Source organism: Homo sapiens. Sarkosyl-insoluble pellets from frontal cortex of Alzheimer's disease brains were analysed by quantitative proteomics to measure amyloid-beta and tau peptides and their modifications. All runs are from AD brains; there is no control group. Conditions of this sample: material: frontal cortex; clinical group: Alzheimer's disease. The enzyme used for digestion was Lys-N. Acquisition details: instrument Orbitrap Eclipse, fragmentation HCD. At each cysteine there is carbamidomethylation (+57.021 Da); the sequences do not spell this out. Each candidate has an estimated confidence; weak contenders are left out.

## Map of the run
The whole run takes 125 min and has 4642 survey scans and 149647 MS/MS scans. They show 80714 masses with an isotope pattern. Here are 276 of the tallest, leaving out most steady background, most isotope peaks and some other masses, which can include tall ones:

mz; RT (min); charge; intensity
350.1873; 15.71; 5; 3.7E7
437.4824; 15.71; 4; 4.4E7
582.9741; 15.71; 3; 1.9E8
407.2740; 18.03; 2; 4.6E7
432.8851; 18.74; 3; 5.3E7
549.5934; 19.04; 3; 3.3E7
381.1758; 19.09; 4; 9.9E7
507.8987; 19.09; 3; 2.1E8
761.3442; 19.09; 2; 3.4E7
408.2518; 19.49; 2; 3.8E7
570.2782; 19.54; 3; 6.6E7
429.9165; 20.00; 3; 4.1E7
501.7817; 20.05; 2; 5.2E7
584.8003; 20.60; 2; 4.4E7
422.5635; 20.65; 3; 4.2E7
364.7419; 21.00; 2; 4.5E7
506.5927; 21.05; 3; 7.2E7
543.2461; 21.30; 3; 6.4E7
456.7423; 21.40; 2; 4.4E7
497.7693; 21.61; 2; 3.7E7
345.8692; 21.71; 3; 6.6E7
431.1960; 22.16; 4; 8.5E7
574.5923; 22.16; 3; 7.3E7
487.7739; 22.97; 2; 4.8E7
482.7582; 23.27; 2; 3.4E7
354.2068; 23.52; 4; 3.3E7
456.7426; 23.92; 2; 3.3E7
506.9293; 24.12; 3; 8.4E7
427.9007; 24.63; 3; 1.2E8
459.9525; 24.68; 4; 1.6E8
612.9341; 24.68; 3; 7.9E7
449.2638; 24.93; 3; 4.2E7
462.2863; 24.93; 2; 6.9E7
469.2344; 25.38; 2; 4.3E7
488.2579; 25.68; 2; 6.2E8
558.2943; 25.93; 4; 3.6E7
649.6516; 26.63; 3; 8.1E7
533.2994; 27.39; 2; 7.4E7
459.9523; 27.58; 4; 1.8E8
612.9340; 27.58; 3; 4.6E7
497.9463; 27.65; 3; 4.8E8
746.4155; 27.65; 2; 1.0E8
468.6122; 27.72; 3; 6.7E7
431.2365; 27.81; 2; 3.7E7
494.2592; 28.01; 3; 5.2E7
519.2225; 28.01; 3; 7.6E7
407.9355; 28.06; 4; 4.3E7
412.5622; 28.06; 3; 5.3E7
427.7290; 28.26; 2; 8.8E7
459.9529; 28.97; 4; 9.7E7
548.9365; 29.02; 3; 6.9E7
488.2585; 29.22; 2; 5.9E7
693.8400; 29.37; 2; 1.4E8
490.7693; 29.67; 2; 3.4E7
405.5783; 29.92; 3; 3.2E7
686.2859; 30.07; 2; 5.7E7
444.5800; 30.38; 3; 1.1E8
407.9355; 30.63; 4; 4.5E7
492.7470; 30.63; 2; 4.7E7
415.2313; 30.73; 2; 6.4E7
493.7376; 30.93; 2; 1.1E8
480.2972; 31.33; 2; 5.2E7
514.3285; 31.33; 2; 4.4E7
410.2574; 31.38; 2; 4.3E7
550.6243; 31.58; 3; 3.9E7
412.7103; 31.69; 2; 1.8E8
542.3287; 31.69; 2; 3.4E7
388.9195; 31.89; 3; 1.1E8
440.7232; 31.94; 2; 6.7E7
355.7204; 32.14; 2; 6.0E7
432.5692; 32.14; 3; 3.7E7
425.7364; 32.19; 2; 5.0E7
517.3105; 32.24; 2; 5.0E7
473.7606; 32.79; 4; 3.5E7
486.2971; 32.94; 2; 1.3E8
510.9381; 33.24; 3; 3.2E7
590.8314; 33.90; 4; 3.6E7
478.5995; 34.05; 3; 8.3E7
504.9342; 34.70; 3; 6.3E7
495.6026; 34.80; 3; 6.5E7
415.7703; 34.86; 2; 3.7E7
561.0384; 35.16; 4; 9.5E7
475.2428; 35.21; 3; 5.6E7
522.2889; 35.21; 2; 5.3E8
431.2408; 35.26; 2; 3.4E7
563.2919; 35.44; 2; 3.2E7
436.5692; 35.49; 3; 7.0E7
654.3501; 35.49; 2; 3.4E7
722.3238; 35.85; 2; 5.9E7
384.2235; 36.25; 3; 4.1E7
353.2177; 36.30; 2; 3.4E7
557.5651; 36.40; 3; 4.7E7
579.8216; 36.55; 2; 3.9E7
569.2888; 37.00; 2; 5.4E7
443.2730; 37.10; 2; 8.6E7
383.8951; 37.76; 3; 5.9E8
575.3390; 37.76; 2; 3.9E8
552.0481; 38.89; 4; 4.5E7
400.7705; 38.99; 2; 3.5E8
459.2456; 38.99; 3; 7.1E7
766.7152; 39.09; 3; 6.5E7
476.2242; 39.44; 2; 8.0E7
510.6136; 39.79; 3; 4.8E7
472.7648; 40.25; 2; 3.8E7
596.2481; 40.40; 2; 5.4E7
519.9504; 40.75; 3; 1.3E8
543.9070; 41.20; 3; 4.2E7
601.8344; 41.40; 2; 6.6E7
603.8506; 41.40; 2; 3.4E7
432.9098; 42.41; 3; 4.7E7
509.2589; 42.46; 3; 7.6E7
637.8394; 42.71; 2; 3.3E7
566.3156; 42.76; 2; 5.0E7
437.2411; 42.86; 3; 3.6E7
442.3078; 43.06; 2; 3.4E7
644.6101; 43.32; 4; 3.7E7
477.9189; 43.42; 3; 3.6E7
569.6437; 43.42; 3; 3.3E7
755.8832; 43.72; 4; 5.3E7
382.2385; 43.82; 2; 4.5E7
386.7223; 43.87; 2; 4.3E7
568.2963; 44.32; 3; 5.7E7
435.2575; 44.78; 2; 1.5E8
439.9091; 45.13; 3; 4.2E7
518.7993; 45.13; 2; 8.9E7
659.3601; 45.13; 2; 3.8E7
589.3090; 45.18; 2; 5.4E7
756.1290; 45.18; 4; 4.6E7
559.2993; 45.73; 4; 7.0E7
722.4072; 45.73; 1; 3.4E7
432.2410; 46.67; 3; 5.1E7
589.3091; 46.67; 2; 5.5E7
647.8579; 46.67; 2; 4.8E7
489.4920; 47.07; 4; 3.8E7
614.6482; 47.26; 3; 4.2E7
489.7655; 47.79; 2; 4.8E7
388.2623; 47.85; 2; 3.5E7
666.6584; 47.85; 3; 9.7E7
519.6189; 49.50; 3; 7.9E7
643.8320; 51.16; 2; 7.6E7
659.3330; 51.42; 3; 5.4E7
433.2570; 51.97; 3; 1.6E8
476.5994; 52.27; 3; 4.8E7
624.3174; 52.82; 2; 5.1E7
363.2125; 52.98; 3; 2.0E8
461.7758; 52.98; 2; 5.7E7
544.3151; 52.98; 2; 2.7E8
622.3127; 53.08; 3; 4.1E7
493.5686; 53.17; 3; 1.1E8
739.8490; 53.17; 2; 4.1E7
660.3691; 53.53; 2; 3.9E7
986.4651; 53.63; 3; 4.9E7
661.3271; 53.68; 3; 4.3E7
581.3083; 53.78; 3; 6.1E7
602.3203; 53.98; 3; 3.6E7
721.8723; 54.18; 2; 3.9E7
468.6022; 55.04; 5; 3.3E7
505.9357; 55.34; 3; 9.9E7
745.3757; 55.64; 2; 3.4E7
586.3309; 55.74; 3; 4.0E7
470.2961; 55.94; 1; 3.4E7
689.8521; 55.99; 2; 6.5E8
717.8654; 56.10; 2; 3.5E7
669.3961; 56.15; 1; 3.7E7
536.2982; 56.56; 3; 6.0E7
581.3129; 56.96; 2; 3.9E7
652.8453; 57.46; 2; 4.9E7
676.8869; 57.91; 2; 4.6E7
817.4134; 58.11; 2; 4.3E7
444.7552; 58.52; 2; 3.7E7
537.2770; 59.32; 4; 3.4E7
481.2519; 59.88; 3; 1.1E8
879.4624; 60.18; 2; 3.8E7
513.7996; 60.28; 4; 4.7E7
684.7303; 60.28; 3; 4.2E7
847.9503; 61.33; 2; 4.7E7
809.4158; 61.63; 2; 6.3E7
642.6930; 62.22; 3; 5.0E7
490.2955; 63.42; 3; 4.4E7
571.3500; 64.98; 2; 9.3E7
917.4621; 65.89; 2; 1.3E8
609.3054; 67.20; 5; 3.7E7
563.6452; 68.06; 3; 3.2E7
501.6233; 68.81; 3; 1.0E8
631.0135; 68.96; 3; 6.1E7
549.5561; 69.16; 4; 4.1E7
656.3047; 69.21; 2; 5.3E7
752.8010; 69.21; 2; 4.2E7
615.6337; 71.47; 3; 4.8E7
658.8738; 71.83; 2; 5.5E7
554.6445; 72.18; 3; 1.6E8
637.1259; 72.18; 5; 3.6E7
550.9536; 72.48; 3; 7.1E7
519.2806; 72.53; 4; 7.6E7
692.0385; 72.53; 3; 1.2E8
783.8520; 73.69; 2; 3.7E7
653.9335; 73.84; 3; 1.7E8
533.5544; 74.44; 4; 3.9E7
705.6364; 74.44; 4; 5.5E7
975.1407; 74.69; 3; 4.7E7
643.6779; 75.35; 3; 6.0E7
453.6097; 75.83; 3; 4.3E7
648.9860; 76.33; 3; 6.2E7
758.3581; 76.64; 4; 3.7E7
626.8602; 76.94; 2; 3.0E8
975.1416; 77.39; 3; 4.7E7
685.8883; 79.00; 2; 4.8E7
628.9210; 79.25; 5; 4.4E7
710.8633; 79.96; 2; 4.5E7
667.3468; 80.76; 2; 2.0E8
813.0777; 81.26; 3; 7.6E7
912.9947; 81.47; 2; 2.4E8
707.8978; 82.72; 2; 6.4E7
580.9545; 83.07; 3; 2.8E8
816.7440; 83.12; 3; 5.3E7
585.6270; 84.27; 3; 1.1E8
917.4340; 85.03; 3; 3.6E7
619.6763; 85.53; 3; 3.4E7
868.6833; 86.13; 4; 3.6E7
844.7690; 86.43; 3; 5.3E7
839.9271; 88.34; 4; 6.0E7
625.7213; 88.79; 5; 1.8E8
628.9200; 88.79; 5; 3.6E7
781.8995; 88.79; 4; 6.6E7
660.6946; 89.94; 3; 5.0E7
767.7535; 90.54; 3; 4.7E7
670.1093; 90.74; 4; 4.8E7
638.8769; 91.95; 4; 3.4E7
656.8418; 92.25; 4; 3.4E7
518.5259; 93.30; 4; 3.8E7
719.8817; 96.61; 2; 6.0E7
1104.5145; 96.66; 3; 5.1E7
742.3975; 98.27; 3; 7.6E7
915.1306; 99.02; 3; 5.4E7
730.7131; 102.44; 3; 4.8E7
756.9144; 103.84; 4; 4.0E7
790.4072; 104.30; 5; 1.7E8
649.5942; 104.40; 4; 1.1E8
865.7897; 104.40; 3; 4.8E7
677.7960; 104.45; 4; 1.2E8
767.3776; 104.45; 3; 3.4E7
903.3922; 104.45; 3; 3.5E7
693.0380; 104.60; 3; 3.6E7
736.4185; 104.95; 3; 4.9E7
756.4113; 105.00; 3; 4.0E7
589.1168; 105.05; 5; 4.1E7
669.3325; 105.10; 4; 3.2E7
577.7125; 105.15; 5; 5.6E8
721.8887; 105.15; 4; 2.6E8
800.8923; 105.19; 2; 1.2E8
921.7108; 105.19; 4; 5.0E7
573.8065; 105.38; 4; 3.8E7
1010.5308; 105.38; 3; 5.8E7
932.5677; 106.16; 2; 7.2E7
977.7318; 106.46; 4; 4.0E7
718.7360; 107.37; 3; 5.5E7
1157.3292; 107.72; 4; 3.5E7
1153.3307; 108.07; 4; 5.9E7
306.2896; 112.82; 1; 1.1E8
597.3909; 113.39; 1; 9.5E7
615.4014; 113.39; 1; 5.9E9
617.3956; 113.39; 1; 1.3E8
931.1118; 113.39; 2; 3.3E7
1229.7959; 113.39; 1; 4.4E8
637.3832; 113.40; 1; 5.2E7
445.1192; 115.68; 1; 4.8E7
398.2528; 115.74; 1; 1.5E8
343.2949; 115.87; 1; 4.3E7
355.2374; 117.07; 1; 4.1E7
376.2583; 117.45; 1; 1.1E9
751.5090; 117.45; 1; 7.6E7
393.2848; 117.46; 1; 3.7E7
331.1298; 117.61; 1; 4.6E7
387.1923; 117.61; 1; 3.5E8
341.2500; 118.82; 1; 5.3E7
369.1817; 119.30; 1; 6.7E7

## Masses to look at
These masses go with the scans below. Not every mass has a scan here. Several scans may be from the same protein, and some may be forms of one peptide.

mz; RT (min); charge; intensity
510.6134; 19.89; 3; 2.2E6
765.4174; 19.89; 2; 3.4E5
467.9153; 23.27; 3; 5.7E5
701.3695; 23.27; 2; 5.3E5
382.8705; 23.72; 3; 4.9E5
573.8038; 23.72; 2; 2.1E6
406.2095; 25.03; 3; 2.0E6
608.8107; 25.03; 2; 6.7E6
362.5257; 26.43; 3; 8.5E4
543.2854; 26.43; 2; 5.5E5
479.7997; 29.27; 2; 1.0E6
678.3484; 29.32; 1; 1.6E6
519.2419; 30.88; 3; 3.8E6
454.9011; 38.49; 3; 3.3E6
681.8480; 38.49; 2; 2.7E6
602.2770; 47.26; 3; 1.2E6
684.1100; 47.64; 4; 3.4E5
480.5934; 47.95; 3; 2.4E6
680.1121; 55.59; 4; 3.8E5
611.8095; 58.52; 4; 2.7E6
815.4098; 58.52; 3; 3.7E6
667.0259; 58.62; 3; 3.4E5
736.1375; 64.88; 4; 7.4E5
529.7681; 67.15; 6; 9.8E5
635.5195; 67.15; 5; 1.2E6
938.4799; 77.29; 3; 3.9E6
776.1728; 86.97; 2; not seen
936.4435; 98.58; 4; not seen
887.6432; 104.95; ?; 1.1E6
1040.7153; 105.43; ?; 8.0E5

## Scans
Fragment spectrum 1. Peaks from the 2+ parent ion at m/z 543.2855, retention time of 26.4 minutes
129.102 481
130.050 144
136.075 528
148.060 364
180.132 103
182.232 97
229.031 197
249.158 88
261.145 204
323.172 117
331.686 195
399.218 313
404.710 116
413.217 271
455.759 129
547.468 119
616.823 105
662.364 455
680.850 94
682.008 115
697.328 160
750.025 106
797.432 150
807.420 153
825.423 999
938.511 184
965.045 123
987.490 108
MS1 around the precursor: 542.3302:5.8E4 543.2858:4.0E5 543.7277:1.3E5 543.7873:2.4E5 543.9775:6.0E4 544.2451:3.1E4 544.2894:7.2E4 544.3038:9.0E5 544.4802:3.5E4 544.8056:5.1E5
Best hit: KPVHAEYLE (confidence 90%)
Marked peaks: 825.42: b7, 136.08: Y immonium, 662.36: b6, 148.06: y1, 413.22: b7 2+, 261.15: y2, 331.69: b6 2+, 938.51: b8, 697.33: int PVHAEY, 807.42: b7-H2O, 797.43: a7, 130.05: y1-H2O, 323.17: b6-NH3 2+

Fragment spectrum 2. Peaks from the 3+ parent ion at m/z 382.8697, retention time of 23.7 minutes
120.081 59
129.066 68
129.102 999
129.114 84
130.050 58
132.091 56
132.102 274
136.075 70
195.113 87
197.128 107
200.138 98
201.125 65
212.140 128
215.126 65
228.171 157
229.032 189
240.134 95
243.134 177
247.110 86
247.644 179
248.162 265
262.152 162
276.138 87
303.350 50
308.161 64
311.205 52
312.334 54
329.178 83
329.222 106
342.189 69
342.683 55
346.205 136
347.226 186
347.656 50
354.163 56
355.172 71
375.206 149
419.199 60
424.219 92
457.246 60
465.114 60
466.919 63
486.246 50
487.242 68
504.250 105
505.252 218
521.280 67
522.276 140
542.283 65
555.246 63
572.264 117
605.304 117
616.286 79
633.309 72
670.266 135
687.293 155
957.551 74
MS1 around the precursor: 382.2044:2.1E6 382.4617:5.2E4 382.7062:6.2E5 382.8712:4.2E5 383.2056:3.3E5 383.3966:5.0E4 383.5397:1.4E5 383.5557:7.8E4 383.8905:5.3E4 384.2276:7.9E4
Best hit: KEAQDDLVKT (confidence 99%)
Marked peaks: 248.16: y2, 347.23: y3, 687.29: b6, 670.27: b6-NH3, 572.26: b5, 329.22: y3-H2O, 240.13: b2-H2O, 329.18: b3, 555.25: b5-NH3, 457.25: b4

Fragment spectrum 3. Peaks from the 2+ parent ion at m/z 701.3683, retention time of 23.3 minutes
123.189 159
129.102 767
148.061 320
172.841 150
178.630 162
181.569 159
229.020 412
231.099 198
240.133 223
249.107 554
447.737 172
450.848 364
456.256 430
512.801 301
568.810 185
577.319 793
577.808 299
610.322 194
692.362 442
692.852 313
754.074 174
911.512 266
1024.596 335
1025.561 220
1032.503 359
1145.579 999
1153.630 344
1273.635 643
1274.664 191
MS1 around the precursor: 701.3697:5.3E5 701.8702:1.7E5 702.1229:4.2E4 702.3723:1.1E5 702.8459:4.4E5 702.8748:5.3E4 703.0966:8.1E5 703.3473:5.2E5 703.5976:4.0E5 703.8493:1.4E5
Best hit: KQLERQQLETE (confidence 99%)
Marked peaks: 1145.58: y9, 577.32: b9 2+, 1273.64: y10, 249.11: y2, 692.36: precursor-H2O 2+, 456.26: b7 2+, 1032.50: y8, 1153.63: b9, 1024.60: b8, 148.06: y1, 692.85: precursor-NH3 2+, 512.80: b8 2+, 911.51: b7, 240.13: b2-NH3, 231.10: y2-H2O, 568.81: b9-NH3 2+, 447.74: b7-NH3 2+

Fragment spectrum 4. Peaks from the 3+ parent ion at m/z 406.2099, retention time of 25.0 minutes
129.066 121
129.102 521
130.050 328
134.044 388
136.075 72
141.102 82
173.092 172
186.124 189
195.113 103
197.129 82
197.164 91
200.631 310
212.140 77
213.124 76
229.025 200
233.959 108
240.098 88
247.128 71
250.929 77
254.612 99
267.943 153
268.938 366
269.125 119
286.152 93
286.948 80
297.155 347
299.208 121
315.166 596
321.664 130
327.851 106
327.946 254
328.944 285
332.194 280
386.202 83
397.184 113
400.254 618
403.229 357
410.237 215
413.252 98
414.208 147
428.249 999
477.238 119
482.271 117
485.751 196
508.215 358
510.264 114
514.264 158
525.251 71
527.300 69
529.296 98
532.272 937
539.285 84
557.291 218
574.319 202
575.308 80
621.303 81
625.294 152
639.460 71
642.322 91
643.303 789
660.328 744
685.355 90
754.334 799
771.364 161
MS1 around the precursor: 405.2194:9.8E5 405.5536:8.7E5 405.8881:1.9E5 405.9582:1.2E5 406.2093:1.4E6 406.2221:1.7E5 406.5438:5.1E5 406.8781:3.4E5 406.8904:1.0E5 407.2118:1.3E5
Best hit: KGEIEQERID (confidence 60%); KGEIEQERLD (confidence 35%)
Marked peaks, assuming the first: 428.25: b4, 532.27: y4, 643.30: y5-NH3, 660.33: y5, 400.25: a4, 315.17: b3, 134.04: y1, 403.23: y3, 297.16: b3-H2O, 557.29: b5, 410.24: b4-H2O, 485.75: b8 2+, 186.12: b2, 771.36: y6-H2O, 514.26: y4-H2O, 414.21: int QER, 321.66: y5-H2O 2+, 477.24: b8-NH3 2+, 529.30: a5, 286.15: int ER, 642.32: y5-H2O, 685.36: b6, 539.29: b5-H2O, 386.20: y3-NH3, 247.13: y2

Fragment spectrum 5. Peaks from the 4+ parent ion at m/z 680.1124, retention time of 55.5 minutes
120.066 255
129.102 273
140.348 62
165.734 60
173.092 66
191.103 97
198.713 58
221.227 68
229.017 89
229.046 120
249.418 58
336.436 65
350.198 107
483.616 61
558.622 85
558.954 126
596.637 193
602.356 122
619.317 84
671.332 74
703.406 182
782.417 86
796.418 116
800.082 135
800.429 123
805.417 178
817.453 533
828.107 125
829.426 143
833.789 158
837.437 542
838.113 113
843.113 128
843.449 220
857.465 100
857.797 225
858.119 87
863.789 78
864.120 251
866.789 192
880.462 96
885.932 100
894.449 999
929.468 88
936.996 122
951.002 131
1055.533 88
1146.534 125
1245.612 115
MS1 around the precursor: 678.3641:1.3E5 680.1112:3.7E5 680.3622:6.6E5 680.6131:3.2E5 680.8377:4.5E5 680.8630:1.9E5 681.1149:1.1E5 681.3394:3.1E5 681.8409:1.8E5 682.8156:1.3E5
Best hit: KCQRAGITVRMVTGDNINTARAIAT (confidence 90%)
Marked peaks: 894.45: b16 2+, 837.44: b15 2+, 817.45: y8, 120.07: y1, 843.45: y16-H2O 2+, 596.64: b16 3+, 866.79: b24 3+, 703.41: y7, 805.42: b22 3+, 951.00: b17 2+, 843.11: b23 3+, 558.95: b15 3+ M+1, 800.43: y8-NH3, 602.36: y6, 796.42: b7-H2O, 885.93: b16-NH3 2+, 191.10: y2, 558.62: b15 3+, 863.79: y24 3+, 173.09: y2-H2O

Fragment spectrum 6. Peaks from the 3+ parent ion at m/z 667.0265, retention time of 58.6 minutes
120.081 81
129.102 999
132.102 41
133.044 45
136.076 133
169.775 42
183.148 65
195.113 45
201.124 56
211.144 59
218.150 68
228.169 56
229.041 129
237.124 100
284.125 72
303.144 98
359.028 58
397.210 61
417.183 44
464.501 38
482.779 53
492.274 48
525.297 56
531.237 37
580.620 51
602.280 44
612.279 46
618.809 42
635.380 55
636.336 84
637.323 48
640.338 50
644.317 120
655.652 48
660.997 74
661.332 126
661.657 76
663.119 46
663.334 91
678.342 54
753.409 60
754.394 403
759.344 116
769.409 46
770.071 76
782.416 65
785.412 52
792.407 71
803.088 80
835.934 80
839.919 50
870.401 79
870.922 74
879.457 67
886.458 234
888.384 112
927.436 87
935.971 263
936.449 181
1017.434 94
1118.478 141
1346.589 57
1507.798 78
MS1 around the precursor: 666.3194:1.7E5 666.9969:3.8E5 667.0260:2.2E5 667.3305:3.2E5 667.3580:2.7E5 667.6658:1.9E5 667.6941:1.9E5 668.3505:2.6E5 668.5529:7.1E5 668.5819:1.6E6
Best hit: KVTYPEENRIFYLQAK (confidence 90%)
Marked peaks: 129.10: y1-H2O, 754.39: y12 2+, 935.97: y15 2+, 886.46: y14 2+, 136.08: Y immonium, 120.08: F immonium, 835.93: y13 2+, 1507.80: y12, 218.15: y2, 211.14: b2-NH3, 228.17: b2, 201.12: y2-NH3, 492.27: b4, 769.41: y6

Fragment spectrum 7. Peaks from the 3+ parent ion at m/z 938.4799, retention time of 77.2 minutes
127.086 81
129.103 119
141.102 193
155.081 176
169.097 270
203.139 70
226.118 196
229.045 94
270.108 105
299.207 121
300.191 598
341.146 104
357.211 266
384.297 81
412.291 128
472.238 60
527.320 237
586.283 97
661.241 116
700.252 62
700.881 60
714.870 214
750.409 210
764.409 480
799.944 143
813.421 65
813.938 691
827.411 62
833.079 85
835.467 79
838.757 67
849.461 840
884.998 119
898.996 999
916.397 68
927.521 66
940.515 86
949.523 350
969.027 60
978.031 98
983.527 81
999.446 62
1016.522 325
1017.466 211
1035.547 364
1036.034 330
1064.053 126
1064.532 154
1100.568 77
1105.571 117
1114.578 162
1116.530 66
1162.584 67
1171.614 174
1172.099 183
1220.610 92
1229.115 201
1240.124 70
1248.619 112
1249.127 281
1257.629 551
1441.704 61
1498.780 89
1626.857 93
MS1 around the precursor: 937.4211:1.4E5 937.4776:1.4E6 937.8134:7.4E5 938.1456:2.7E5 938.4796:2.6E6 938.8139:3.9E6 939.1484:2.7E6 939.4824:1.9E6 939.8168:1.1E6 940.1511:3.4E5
Best hit: KGIIDSTVSDQRQVVAVTGDGTNDGPAL (confidence 99%)
Marked peaks: 899.00: b17 2+, 849.46: b16 2+, 813.94: b15 2+, 300.19: y3, 1257.63: b25 2+, 764.41: b14 2+, 1035.55: b20 2+, 949.52: b18 2+, 1016.52: b10, 1249.13: b25-NH3 2+, 169.10: b2-NH3, 357.21: y4, 527.32: b5, 714.87: b13 2+, 1229.12: b24 2+, 226.12: int GPA, 141.10: b3-H2O 2+, 155.08: int GP, 1171.61: b23 2+, 1114.58: b22 2+, 412.29: b4, 1064.05: b21 2+, 299.21: b3, 1105.57: b22-H2O 2+, 1248.62: b25-H2O 2+, 270.11: int DGP, 341.15: int DGPA, 978.03: b19 2+, 586.28: y6, 1626.86: b15, 1220.61: b24-NH3 2+, 940.52: b18-H2O 2+, 127.09: int GP-CO, 384.30: a4, 203.14: y2, 916.40: y10, 1162.58: b23-H2O 2+, 1116.53: y12, 999.45: y11-H2O, 969.03: b19-H2O 2+, 472.24: y5

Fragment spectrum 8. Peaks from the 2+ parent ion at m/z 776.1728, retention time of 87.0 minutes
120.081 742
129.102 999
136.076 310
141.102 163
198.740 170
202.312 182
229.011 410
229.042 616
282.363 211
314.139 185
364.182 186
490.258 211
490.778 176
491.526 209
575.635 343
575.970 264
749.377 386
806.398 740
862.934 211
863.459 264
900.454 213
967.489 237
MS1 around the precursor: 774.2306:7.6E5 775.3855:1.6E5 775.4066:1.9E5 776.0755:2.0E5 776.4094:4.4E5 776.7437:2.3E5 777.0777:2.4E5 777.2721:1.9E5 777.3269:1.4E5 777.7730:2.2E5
Best hit: none found

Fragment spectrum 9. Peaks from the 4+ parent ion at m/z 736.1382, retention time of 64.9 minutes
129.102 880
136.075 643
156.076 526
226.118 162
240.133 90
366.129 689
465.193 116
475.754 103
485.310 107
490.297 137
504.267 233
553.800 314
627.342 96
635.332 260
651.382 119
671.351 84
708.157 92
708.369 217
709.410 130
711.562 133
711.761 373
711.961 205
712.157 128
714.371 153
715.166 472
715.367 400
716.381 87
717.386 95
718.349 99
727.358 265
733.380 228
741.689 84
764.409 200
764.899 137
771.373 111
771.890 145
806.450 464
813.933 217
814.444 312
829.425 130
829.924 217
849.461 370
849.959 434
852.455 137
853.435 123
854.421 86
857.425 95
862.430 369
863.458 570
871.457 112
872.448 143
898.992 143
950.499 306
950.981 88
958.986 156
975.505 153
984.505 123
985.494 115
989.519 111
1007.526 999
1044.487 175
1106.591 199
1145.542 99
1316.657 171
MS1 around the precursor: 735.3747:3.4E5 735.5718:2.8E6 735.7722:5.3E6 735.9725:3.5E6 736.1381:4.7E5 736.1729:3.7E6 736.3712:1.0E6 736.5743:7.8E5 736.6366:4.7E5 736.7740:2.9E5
Compared with scan 7, the neutral mass is about 128.11 Da heavier. Recurring here: scan 7's b14 2+, b15 2+, b16 2+ and b17 2+. Moved by the same mass: scan 7's y4 to 485.31 (y5 here), y6 to 714.37 (y7 here), y10 to 1044.49 (y11 here).
Best hit: KGIIDSTVSDQRQVVAVTGDGTNDGPALK (confidence 90%)
Marked peaks: 129.10: y1-H2O, 849.96: b16 2+ M+1, 849.46: b16 2+, 813.93: b15 2+, 764.41: b14 2+, 1044.49: y11, 714.37: y7, 872.45: y9, 898.99: b17 2+, 485.31: y5, 1145.54: y12, 854.42: y9-H2O

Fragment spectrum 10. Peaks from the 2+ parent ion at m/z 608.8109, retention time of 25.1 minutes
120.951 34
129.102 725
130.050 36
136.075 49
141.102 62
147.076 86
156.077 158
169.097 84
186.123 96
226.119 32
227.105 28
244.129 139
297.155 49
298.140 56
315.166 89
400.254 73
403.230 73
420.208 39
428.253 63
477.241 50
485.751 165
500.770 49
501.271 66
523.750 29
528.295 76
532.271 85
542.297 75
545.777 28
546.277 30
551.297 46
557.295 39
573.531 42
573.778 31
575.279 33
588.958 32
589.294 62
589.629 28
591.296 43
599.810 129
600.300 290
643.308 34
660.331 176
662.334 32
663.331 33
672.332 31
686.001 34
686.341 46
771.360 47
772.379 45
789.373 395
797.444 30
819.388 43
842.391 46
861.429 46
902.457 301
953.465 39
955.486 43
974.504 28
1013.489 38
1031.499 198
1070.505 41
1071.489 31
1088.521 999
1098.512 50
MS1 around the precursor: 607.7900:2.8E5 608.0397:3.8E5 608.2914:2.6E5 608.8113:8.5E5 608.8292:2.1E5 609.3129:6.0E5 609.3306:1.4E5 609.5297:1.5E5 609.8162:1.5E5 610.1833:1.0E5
Best hit: KGEIEQERID (confidence 60%); KGEIEQERLD (confidence 35%)
Marked peaks, assuming the first: 1088.52: y9, 789.37: y6, 902.46: y7, 600.30: precursor-NH3 2+, 1031.50: y8, 660.33: y5, 485.75: b8 2+, 599.81: precursor-H2O 2+, 186.12: b2, 315.17: b3, 532.27: y4, 169.10: b2-NH3, 542.30: b9 2+, 400.25: a4, 403.23: y3, 428.25: b4, 298.14: b3-NH3, 477.24: b8-NH3 2+, 297.16: b3-H2O, 771.36: y6-H2O, 1070.51: y9-H2O, 557.30: b5, 953.47: b8-NH3, 1013.49: y8-H2O, 643.31: y5-NH3, 1071.49: y9-NH3

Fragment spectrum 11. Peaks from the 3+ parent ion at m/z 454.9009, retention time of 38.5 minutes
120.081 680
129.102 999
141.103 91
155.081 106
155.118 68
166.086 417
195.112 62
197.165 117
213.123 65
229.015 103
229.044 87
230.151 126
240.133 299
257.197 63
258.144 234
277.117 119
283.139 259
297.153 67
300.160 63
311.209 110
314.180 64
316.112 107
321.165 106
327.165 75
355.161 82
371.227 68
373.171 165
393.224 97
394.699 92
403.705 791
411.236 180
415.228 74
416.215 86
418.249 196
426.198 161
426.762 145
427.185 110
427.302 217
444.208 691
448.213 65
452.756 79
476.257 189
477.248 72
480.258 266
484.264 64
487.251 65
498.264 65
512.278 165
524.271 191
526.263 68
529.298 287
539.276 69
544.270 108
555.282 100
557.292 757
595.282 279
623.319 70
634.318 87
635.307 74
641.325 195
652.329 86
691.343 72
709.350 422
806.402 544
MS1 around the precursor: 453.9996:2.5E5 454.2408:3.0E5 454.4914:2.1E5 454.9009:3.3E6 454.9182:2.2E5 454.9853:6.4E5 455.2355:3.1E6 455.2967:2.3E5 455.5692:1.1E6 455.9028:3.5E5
Best hit: KEDALPGQKTEF (confidence 99%)
Marked peaks: 403.71: y7 2+, 557.29: b5, 444.21: b4, 120.08: F immonium, 806.40: y7, 709.35: y6, 166.09: y1, 240.13: b2-H2O, 529.30: a5, 283.14: int PGQ, 258.14: b2, 641.33: int PGQKTE, 524.27: y4, 411.24: int PGQK, 373.17: b3, 426.20: b4-H2O, 230.15: a2, 277.12: y2-H2O, 427.19: b4-NH3, 544.27: y10-H2O 2+, 316.11: int EDA, 155.08: int PG, 394.70: y7-H2O 2+, 634.32: y5-H2O, 652.33: y5, 416.22: a4, 355.16: b3-H2O, 635.31: y5-NH3, 415.23: int GQKT, 691.34: y6-H2O, 487.25: y9-NH3 2+, 314.18: int GQK, 484.26: b9 2+

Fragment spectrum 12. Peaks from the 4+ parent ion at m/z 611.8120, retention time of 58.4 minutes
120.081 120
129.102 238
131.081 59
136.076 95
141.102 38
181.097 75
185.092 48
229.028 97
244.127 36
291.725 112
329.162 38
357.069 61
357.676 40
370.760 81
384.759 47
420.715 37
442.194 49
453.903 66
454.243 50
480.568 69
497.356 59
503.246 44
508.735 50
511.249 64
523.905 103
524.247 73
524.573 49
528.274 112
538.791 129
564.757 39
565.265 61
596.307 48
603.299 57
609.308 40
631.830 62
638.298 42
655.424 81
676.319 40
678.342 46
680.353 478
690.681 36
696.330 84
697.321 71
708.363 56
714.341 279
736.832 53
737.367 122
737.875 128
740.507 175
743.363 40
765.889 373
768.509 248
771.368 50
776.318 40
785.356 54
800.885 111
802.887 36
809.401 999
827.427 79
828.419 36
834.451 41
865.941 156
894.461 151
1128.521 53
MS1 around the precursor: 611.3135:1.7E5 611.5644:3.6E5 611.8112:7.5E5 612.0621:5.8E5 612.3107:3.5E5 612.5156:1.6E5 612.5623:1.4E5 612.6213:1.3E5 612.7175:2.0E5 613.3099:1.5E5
Best hit: KTSPNEGLSGNPADLERREAVFG (confidence 99%)
Marked peaks: 809.40: y15 2+, 680.35: y12 2+, 765.89: y14 2+, 714.34: b7, 865.94: y16 2+, 894.46: y17 2+, 538.79: y9 2+, 737.88: y13 2+ M+1, 737.37: y13 2+, 120.08: F immonium, 528.27: b5, 800.89: y15-NH3 2+, 696.33: b7-H2O, 827.43: b8, 697.32: b7-NH3, 453.90: y12 3+, 511.25: b5-NH3, 631.83: y11 2+, 708.36: b20 3+, 185.09: int SP, 596.31: y10 2+, 834.45: y7, 676.32: b14-NH3 2+, 357.68: b7 2+, 329.16: b6 2+

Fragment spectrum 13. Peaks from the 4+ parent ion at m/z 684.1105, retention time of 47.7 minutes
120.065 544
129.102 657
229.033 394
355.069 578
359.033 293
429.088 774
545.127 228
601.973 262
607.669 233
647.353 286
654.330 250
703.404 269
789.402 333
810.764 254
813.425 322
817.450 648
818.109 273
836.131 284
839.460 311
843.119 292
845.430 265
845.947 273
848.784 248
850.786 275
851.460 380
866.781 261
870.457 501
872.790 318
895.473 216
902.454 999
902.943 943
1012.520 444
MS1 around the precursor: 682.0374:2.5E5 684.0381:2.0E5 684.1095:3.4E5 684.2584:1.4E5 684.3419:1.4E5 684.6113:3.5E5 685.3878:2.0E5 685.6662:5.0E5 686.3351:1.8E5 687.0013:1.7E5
Relative to scan 5, this peptide measures about 15.99 Da heavier. The peaks in common include that scan's y1, y7 and y8. Shifted by that mass, divided by the ion's charge: that scan's b15 2+ to 845.43, b16 2+ to 902.45, b16 3+ to 601.97, b22 3+ to 810.76.
Best hit: KCQRAGITVRM[+15.9949]VTGDNINTARAIAT (confidence 90%)
Marked peaks: 902.45: b16 2+, 817.45: y8, 120.07: y1, 703.40: y7, 845.43: b15 2+, 601.97: b16 3+, 810.76: b22 3+

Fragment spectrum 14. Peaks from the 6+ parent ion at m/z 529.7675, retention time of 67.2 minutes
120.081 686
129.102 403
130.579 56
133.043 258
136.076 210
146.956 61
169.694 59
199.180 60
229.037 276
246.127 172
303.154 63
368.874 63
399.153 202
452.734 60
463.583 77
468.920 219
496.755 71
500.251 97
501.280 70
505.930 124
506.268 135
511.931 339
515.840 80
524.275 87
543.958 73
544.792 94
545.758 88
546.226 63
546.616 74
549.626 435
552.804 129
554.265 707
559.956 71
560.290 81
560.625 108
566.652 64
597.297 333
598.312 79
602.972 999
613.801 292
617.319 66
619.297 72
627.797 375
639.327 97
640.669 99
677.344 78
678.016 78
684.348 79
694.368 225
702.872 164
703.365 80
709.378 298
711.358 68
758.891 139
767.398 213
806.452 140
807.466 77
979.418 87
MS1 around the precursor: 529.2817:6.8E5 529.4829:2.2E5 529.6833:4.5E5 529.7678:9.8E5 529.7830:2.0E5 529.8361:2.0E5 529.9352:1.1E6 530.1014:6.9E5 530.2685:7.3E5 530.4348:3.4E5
Best hit: KCGILHPGEDFLCLEGKDFNRRIRNE (confidence 90%)
Marked peaks: 602.97: y14 3+, 554.27: b10 2+, 120.08: F immonium, 549.63: y13 3+, 627.80: b11 2+, 511.93: y12 3+, 709.38: b6, 133.04: C(cam) immonium, 694.37: y11-NH3 2+, 468.92: y11 3+, 767.40: y12 2+, 399.15: int PGED, 702.87: y11 2+, 758.89: y12-NH3 2+, 552.80: y8 2+, 640.67: y15 3+, 545.76: b10-NH3 2+, 684.35: b12 2+, 619.30: b11-NH3 2+, 496.76: b9 2+, 368.87: y8 3+

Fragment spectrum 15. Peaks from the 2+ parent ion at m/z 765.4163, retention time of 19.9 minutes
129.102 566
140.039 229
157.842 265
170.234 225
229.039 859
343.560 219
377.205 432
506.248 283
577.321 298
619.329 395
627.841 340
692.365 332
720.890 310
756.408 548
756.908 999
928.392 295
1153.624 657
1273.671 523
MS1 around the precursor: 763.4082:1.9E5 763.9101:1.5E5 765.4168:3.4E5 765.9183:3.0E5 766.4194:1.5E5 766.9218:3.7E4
Against scan 3, the neutral mass is about 128.10 Da heavier. Recurring here: that scan's b9 and b9 2+. Moved by the same mass: that scan's y2 to 377.21 (y3 here), y9 to 1273.67 (y10 here).
Best hit: KQLERQQLETEK (confidence 99%)
Marked peaks: 756.91: precursor-NH3 2+, 1153.62: b9, 129.10: y1-H2O, 756.41: precursor-H2O 2+, 1273.67: y10, 377.21: y3, 619.33: y5, 627.84: b10 2+, 692.37: b11 2+, 577.32: b9 2+, 506.25: y4

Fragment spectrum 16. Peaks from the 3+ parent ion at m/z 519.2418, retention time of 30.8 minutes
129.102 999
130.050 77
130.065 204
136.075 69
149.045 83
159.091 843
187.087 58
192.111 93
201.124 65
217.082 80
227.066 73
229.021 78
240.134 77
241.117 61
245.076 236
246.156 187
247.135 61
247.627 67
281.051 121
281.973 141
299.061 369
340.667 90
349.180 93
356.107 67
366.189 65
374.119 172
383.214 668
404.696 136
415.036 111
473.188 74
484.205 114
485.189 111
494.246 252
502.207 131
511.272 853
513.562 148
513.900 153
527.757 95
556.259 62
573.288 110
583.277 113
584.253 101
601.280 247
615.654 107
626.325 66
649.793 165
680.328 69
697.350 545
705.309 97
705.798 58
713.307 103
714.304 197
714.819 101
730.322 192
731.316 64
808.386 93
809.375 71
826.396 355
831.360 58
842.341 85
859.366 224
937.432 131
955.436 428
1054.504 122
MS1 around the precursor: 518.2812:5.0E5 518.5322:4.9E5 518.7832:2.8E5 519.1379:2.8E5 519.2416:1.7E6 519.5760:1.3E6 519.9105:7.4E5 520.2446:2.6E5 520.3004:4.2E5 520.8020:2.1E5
Best hit: KEDEVEEWQHRA (confidence 99%)
Marked peaks: 511.27: y4, 159.09: W immonium, 383.21: y3, 697.35: y5, 955.44: y7, 826.40: y6, 494.25: y4-NH3, 601.28: b5, 245.08: int ED, 859.37: b7, 714.30: y11 2+, 730.32: b6, 246.16: y2, 374.12: int EDE, 649.79: y10 2+, 513.90: precursor-NH3 3+ M+1, 513.56: precursor-NH3 3+, 404.70: y6-H2O 2+, 502.21: b4, 937.43: y7-H2O, 1054.50: y8, 484.21: b4-H2O, 583.28: b5-H2O, 485.19: b4-NH3, 573.29: a5, 584.25: b5-NH3, 705.31: y11-H2O 2+, 527.76: y8 2+, 192.11: y3 2+, 349.18: y5 2+, 808.39: y6-H2O, 340.67: y5-NH3 2+, 842.34: b7-NH3, 217.08: int ED-CO, 240.13: b2-H2O, 473.19: int EDEV, 227.07: int ED-H2O, 809.38: y6-NH3, 680.33: y5-NH3, 247.63: y4-NH3 2+, 356.11: int EDE-H2O, 366.19: y3-NH3, 241.12: b2-NH3, 705.80: y11-NH3 2+, 187.09: b3 2+

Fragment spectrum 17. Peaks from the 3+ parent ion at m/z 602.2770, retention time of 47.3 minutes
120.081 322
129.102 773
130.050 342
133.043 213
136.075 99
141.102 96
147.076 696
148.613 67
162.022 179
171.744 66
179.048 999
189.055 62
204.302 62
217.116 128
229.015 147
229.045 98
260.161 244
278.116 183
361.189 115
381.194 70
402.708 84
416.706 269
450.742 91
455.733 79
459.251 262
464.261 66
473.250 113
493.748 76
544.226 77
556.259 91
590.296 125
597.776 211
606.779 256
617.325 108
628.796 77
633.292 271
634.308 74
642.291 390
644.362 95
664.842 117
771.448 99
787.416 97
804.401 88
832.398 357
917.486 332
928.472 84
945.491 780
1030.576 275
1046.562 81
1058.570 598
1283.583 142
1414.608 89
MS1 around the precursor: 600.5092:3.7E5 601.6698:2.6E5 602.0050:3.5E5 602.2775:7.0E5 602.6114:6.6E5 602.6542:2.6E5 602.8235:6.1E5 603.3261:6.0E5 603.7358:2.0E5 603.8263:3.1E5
Best hit: KSSEHINEGETAMLVC (confidence 90%)
Marked peaks: 179.05: y1, 642.29: b12 2+, 633.29: b12-H2O 2+, 606.78: b11 2+, 133.04: C(cam) immonium, 597.78: b11-H2O 2+, 278.12: y2, 1283.58: b12, 556.26: b10 2+, 1414.61: b13

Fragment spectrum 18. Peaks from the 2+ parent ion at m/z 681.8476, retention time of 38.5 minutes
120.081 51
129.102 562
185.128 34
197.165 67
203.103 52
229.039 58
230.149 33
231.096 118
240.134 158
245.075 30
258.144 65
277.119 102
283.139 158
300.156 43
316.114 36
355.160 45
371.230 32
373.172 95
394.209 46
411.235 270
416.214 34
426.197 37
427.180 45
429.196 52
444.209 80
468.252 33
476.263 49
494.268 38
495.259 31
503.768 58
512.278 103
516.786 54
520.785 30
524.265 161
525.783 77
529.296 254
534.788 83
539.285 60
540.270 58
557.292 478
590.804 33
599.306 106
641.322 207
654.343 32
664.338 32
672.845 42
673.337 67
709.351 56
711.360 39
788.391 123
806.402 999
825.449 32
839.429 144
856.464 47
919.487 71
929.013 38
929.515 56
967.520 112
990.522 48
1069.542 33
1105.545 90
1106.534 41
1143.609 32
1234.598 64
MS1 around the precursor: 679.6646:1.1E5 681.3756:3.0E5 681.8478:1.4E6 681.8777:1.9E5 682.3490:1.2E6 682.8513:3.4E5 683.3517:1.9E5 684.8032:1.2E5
Same neutral mass as scan 11, at another charge and at about the same time. Shared peaks include scan 11's b2, b3, b4, b5, y4, y6 and y7.
Best hit: KEDALPGQKTEF (confidence 99%)
Marked peaks: 806.40: y7, 557.29: b5, 411.24: int PGQK, 529.30: a5, 641.32: int PGQKTE, 524.27: y4, 240.13: b2-H2O, 283.14: int PGQ, 839.43: b8, 788.39: y7-H2O, 231.10: int TE, 967.52: b9, 599.31: b11 2+, 512.28: int PGQKT, 277.12: y2-H2O, 373.17: b3, 1105.55: y10, 534.79: b10 2+, 444.21: b4, 525.78: b10-H2O 2+, 919.49: y8, 673.34: precursor-NH3 2+, 258.14: b2, 1234.60: y11, 539.29: b5-H2O, 540.27: b5-NH3, 709.35: y6, 429.20: int EDAL, 203.10: int TE-CO, 120.08: F immonium, 990.52: y9, 427.18: b4-NH3, 355.16: b3-H2O, 300.16: int DAL, 672.85: precursor-H2O 2+, 711.36: b7, 426.20: b4-H2O, 316.11: int EDA, 185.13: int AL, 416.21: a4, 230.15: a2, 654.34: b6, 245.08: int ED

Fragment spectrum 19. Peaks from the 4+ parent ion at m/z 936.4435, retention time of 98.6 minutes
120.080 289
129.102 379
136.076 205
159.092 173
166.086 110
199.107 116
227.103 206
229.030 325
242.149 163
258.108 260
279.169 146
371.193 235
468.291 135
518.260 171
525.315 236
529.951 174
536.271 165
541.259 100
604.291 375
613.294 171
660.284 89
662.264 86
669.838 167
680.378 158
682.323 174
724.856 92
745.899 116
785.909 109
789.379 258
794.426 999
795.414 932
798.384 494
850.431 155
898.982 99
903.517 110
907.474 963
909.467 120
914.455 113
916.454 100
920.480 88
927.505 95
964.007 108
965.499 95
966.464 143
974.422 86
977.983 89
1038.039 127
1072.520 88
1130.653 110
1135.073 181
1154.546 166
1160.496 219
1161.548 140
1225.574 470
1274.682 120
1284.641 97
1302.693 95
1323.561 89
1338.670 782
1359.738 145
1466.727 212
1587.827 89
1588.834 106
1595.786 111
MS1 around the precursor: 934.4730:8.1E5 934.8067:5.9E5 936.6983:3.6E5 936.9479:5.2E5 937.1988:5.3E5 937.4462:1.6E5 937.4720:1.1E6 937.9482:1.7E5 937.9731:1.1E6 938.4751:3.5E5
Best hit: KVDSDDQWGEYSCVFLPEPMGTANIQLHGPPRV (confidence 90%)
Marked peaks: 794.43: y15 2+, 907.47: y17 2+, 120.08: F immonium, 525.32: y5, 1160.50: b10, 136.08: Y immonium, 529.95: y15 3+, 159.09: W immonium, 680.38: y13 2+, 850.43: y16-NH3 2+, 1359.74: y13, 468.29: y4, 745.90: y14 2+, 903.52: y8, 1130.65: y10, 785.91: y15-NH3 2+, 964.01: y18 2+, 1588.83: y15 M+1, 1323.56: b11, 660.28: b6, 1587.83: y15, 974.42: b8

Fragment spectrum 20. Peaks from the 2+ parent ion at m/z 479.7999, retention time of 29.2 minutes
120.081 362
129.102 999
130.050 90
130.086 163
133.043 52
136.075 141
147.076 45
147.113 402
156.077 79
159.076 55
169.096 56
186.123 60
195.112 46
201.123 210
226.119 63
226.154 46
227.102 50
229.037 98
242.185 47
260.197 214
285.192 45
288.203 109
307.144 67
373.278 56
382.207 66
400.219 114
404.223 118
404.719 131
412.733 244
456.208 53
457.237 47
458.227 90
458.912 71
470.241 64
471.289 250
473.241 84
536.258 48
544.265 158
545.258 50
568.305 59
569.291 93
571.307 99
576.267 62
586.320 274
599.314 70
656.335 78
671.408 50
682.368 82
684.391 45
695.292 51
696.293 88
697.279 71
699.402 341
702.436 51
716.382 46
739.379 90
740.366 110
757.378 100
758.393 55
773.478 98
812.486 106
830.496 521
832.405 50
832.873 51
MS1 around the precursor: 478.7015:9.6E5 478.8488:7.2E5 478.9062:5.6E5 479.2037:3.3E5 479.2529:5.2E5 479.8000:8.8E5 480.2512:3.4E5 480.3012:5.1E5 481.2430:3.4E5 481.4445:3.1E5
Best hit: KGASEIILK (confidence 60%); KGASEILLK (confidence 35%)
Marked peaks, assuming the first: 129.10: y1-H2O, 830.50: y8, 147.11: y1, 699.40: b7, 586.32: b6, 471.29: precursor-NH3 2+, 260.20: y2, 130.09: y1-NH3, 812.49: b8, 773.48: y7, 569.29: b6-NH3, 682.37: b7-NH3, 186.12: b2, 568.31: b6-H2O, 373.28: y3, 169.10: b2-NH3, 456.21: b5-NH3, 702.44: y6, 671.41: a7, 242.19: y2-H2O

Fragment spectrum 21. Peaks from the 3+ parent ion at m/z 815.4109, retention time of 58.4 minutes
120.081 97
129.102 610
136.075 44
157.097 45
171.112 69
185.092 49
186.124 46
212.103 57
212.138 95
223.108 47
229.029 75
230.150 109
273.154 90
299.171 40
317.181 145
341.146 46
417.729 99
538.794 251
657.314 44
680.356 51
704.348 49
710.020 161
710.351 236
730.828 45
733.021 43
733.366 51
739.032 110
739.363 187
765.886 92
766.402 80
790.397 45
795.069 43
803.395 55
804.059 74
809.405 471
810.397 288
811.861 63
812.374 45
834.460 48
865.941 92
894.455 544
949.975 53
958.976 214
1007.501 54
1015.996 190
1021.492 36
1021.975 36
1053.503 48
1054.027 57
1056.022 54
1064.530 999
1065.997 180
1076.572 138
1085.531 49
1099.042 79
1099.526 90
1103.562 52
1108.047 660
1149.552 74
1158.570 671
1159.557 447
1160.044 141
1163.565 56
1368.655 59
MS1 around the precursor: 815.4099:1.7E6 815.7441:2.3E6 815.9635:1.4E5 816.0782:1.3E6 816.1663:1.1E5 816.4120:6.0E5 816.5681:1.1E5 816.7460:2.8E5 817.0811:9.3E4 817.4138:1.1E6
Same neutral mass as scan 12, in a different charge state and at about the same time. Recurring here: that scan's y7, y9 2+, y12 2+, y14 2+, y15 2+, y16 2+ and y17 2+.
Best hit: KTSPNEGLSGNPADLERREAVFG (confidence 99%)
Marked peaks: 1064.53: y20 2+, 1158.57: y22 2+, 1108.05: y21 2+, 894.46: y17 2+, 809.41: y15 2+, 810.40: b8-NH3, 538.79: y9 2+, 710.35: y20 3+ M+1, 958.98: y18 2+, 1016.00: y19 2+, 739.36: y21 3+ M+1, 710.02: y20 3+, 317.18: b3, 1076.57: y9, 739.03: y21 3+, 230.15: b2, 417.73: y7 2+, 120.08: F immonium, 212.14: b2-H2O, 865.94: y16 2+, 765.89: y14 2+, 1099.53: y21-NH3 2+, 1099.04: y21-H2O 2+, 1149.55: y22-H2O 2+, 171.11: int GL, 1368.66: b14, 212.10: int PN, 1056.02: y20-NH3 2+, 1007.50: y19-NH3 2+, 949.98: y18-H2O 2+, 680.36: y12 2+, 185.09: int SP, 1085.53: b11, 834.46: y7, 1053.50: b20-NH3 2+, 223.11: y2, 341.15: int PNE, 157.10: int SP-CO, 657.31: b6, 299.17: b3-H2O

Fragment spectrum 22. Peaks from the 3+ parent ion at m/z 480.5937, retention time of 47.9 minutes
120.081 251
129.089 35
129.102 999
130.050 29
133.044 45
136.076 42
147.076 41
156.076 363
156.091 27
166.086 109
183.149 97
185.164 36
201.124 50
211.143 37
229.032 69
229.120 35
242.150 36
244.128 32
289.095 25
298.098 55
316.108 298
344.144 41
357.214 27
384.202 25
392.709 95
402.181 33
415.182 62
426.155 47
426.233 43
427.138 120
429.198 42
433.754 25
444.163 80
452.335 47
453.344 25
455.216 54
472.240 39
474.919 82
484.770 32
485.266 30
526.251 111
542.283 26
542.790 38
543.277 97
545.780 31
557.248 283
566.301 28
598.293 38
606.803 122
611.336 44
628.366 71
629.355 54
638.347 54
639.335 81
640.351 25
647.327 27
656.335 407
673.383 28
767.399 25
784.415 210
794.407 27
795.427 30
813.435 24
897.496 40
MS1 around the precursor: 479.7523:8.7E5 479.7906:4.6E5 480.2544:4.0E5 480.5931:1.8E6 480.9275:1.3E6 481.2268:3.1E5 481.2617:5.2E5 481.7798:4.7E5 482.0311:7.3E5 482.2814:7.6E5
Best hit: KVEDAIKVLQCH (confidence 99%)
Marked peaks: 656.34: y11 2+, 156.08: y1, 316.11: y2, 557.25: y4, 784.42: y6, 606.80: y10 2+, 427.14: y3-NH3, 526.25: b5-NH3, 543.28: b5, 392.71: y6 2+, 474.92: precursor-NH3 3+, 639.34: b6-NH3, 444.16: y3, 415.18: int VEDA, 298.10: y2-H2O, 638.35: b6-H2O, 455.22: b4-NH3, 201.12: int VE-CO, 426.16: y3-H2O, 133.04: C(cam) immonium, 429.20: int EDAI, 344.14: int VED, 897.50: y7, 472.24: b4, 598.29: y10-NH3 2+, 211.14: b2-NH3, 242.15: int LQ, 229.12: int VE, 402.18: int LQC, 484.77: y8 2+, 647.33: y11-H2O 2+, 357.21: b3, 542.28: y9 2+, 433.75: b8-NH3 2+, 384.20: y6-NH3 2+, 289.10: int QC

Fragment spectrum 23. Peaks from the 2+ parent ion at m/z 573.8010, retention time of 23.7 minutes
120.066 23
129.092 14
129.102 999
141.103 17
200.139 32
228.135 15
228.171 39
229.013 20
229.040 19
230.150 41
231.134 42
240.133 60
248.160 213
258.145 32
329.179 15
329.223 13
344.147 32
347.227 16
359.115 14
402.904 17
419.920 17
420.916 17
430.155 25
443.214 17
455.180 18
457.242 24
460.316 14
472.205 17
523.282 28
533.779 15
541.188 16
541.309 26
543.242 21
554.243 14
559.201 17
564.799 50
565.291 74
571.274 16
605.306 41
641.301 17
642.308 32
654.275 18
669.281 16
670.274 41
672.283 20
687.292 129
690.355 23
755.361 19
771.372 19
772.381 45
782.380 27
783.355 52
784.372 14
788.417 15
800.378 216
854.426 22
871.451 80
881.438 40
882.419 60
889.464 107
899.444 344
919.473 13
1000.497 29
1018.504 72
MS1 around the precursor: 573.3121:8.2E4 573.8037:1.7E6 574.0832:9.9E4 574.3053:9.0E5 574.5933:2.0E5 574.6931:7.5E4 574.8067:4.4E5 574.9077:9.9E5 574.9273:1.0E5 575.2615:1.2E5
The same neutral mass as scan 2, at another charge and at about the same time. The peaks in common include scan 2's b3, b4, b6, y2 and y3.
Best hit: KEAQDDLVKT (confidence 99%)
Marked peaks: 899.44: b8, 800.38: b7, 248.16: y2, 687.29: b6, 889.46: y8, 871.45: y8-H2O, 565.29: precursor-NH3 2+, 1018.50: y9, 240.13: b2-H2O, 882.42: b8-NH3, 783.36: b7-NH3, 564.80: precursor-H2O 2+, 772.38: a7, 231.13: y2-NH3, 230.15: a2, 670.27: b6-NH3, 881.44: b8-H2O, 228.17: int VK, 258.15: b2, 344.15: b6 2+, 1000.50: y9-H2O, 430.16: int AQDD, 457.24: b4, 120.07: y1, 690.36: y6, 472.21: int QDDL, 443.21: int DDLV, 669.28: b6-H2O, 347.23: y3, 329.18: b3, 460.32: y4, 329.22: y3-H2O

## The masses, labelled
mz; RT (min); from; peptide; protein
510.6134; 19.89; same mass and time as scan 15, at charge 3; KQLERQQLETEK; EZR
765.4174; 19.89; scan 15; KQLERQQLETEK; EZR
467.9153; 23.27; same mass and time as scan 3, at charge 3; KQLERQQLETE; EZR
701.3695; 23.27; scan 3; KQLERQQLETE; EZR
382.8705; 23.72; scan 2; KEAQDDLVKT; EZR
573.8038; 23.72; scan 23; KEAQDDLVKT; EZR
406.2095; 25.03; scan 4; KGEIEQERID (I or L uncertain); ATP2B1 (or a close relative)
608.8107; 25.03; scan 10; KGEIEQERID (I or L uncertain); ATP2B1 (or a close relative)
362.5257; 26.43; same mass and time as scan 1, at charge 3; KPVHAEYLE; NUDT4 (or a close relative)
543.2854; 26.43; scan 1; KPVHAEYLE; NUDT4 (or a close relative)
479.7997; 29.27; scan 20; KGASEIILK (I or L uncertain); ATP2B1 (or a close relative)
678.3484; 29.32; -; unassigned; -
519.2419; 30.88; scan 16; KEDEVEEWQHRA; EZR
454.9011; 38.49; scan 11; KEDALPGQKTEF; BSG
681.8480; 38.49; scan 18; KEDALPGQKTEF; BSG
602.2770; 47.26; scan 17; KSSEHINEGETAMLVC; BSG
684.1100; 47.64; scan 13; KCQRAGITVRM[+15.9949]VTGDNINTARAIAT; ATP2B1
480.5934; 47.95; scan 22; KVEDAIKVLQCH; NUDT4 (or a close relative)
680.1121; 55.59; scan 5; KCQRAGITVRMVTGDNINTARAIAT; ATP2B1
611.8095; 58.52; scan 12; KTSPNEGLSGNPADLERREAVFG; ATP2B1
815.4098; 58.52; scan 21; KTSPNEGLSGNPADLERREAVFG; ATP2B1
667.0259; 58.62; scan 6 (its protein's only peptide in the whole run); KVTYPEENRIFYLQAK; SLC14A1 (rests on one peptide)
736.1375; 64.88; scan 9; KGIIDSTVSDQRQVVAVTGDGTNDGPALK; ATP2B1
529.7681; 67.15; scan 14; KCGILHPGEDFLCLEGKDFNRRIRNE; ATP2B1
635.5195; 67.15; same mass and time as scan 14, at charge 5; KCGILHPGEDFLCLEGKDFNRRIRNE; ATP2B1
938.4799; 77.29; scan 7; KGIIDSTVSDQRQVVAVTGDGTNDGPAL; ATP2B1
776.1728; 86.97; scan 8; unassigned; -
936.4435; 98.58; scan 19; KVDSDDQWGEYSCVFLPEPMGTANIQLHGPPRV; BSG
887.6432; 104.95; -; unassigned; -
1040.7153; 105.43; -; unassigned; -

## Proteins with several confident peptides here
- Scans 1 and 22: 2 peptides of Diphosphoinositol polyphosphate phosphohydrolase 2 (NUDT4, Q9NZJ9). These scans cover residues 121-141 of its 180 residues. Each could also come from a close relative.
- Scans 2, 3, 15, 16 and 23: 4 peptides of Ezrin (EZR, P15311). These scans cover residues 316-327 and 438-459 of its 586 residues.
- Scans 4, 5, 7, 9, 10, 12, 13, 14, 20 and 21: 7 peptides of Plasma membrane calcium-transporting ATPase 1 (ATP2B1, P20020). These scans cover residues 64-86, 601-609, 696-756 and 778-806 of its 1220 residues. 2 of the peptides could also come from a close relative.
- Scans 11, 17, 18 and 19: 3 peptides of Basigin (BSG, P35613). These scans cover residues 179-223 and 227-242 of its 385 residues.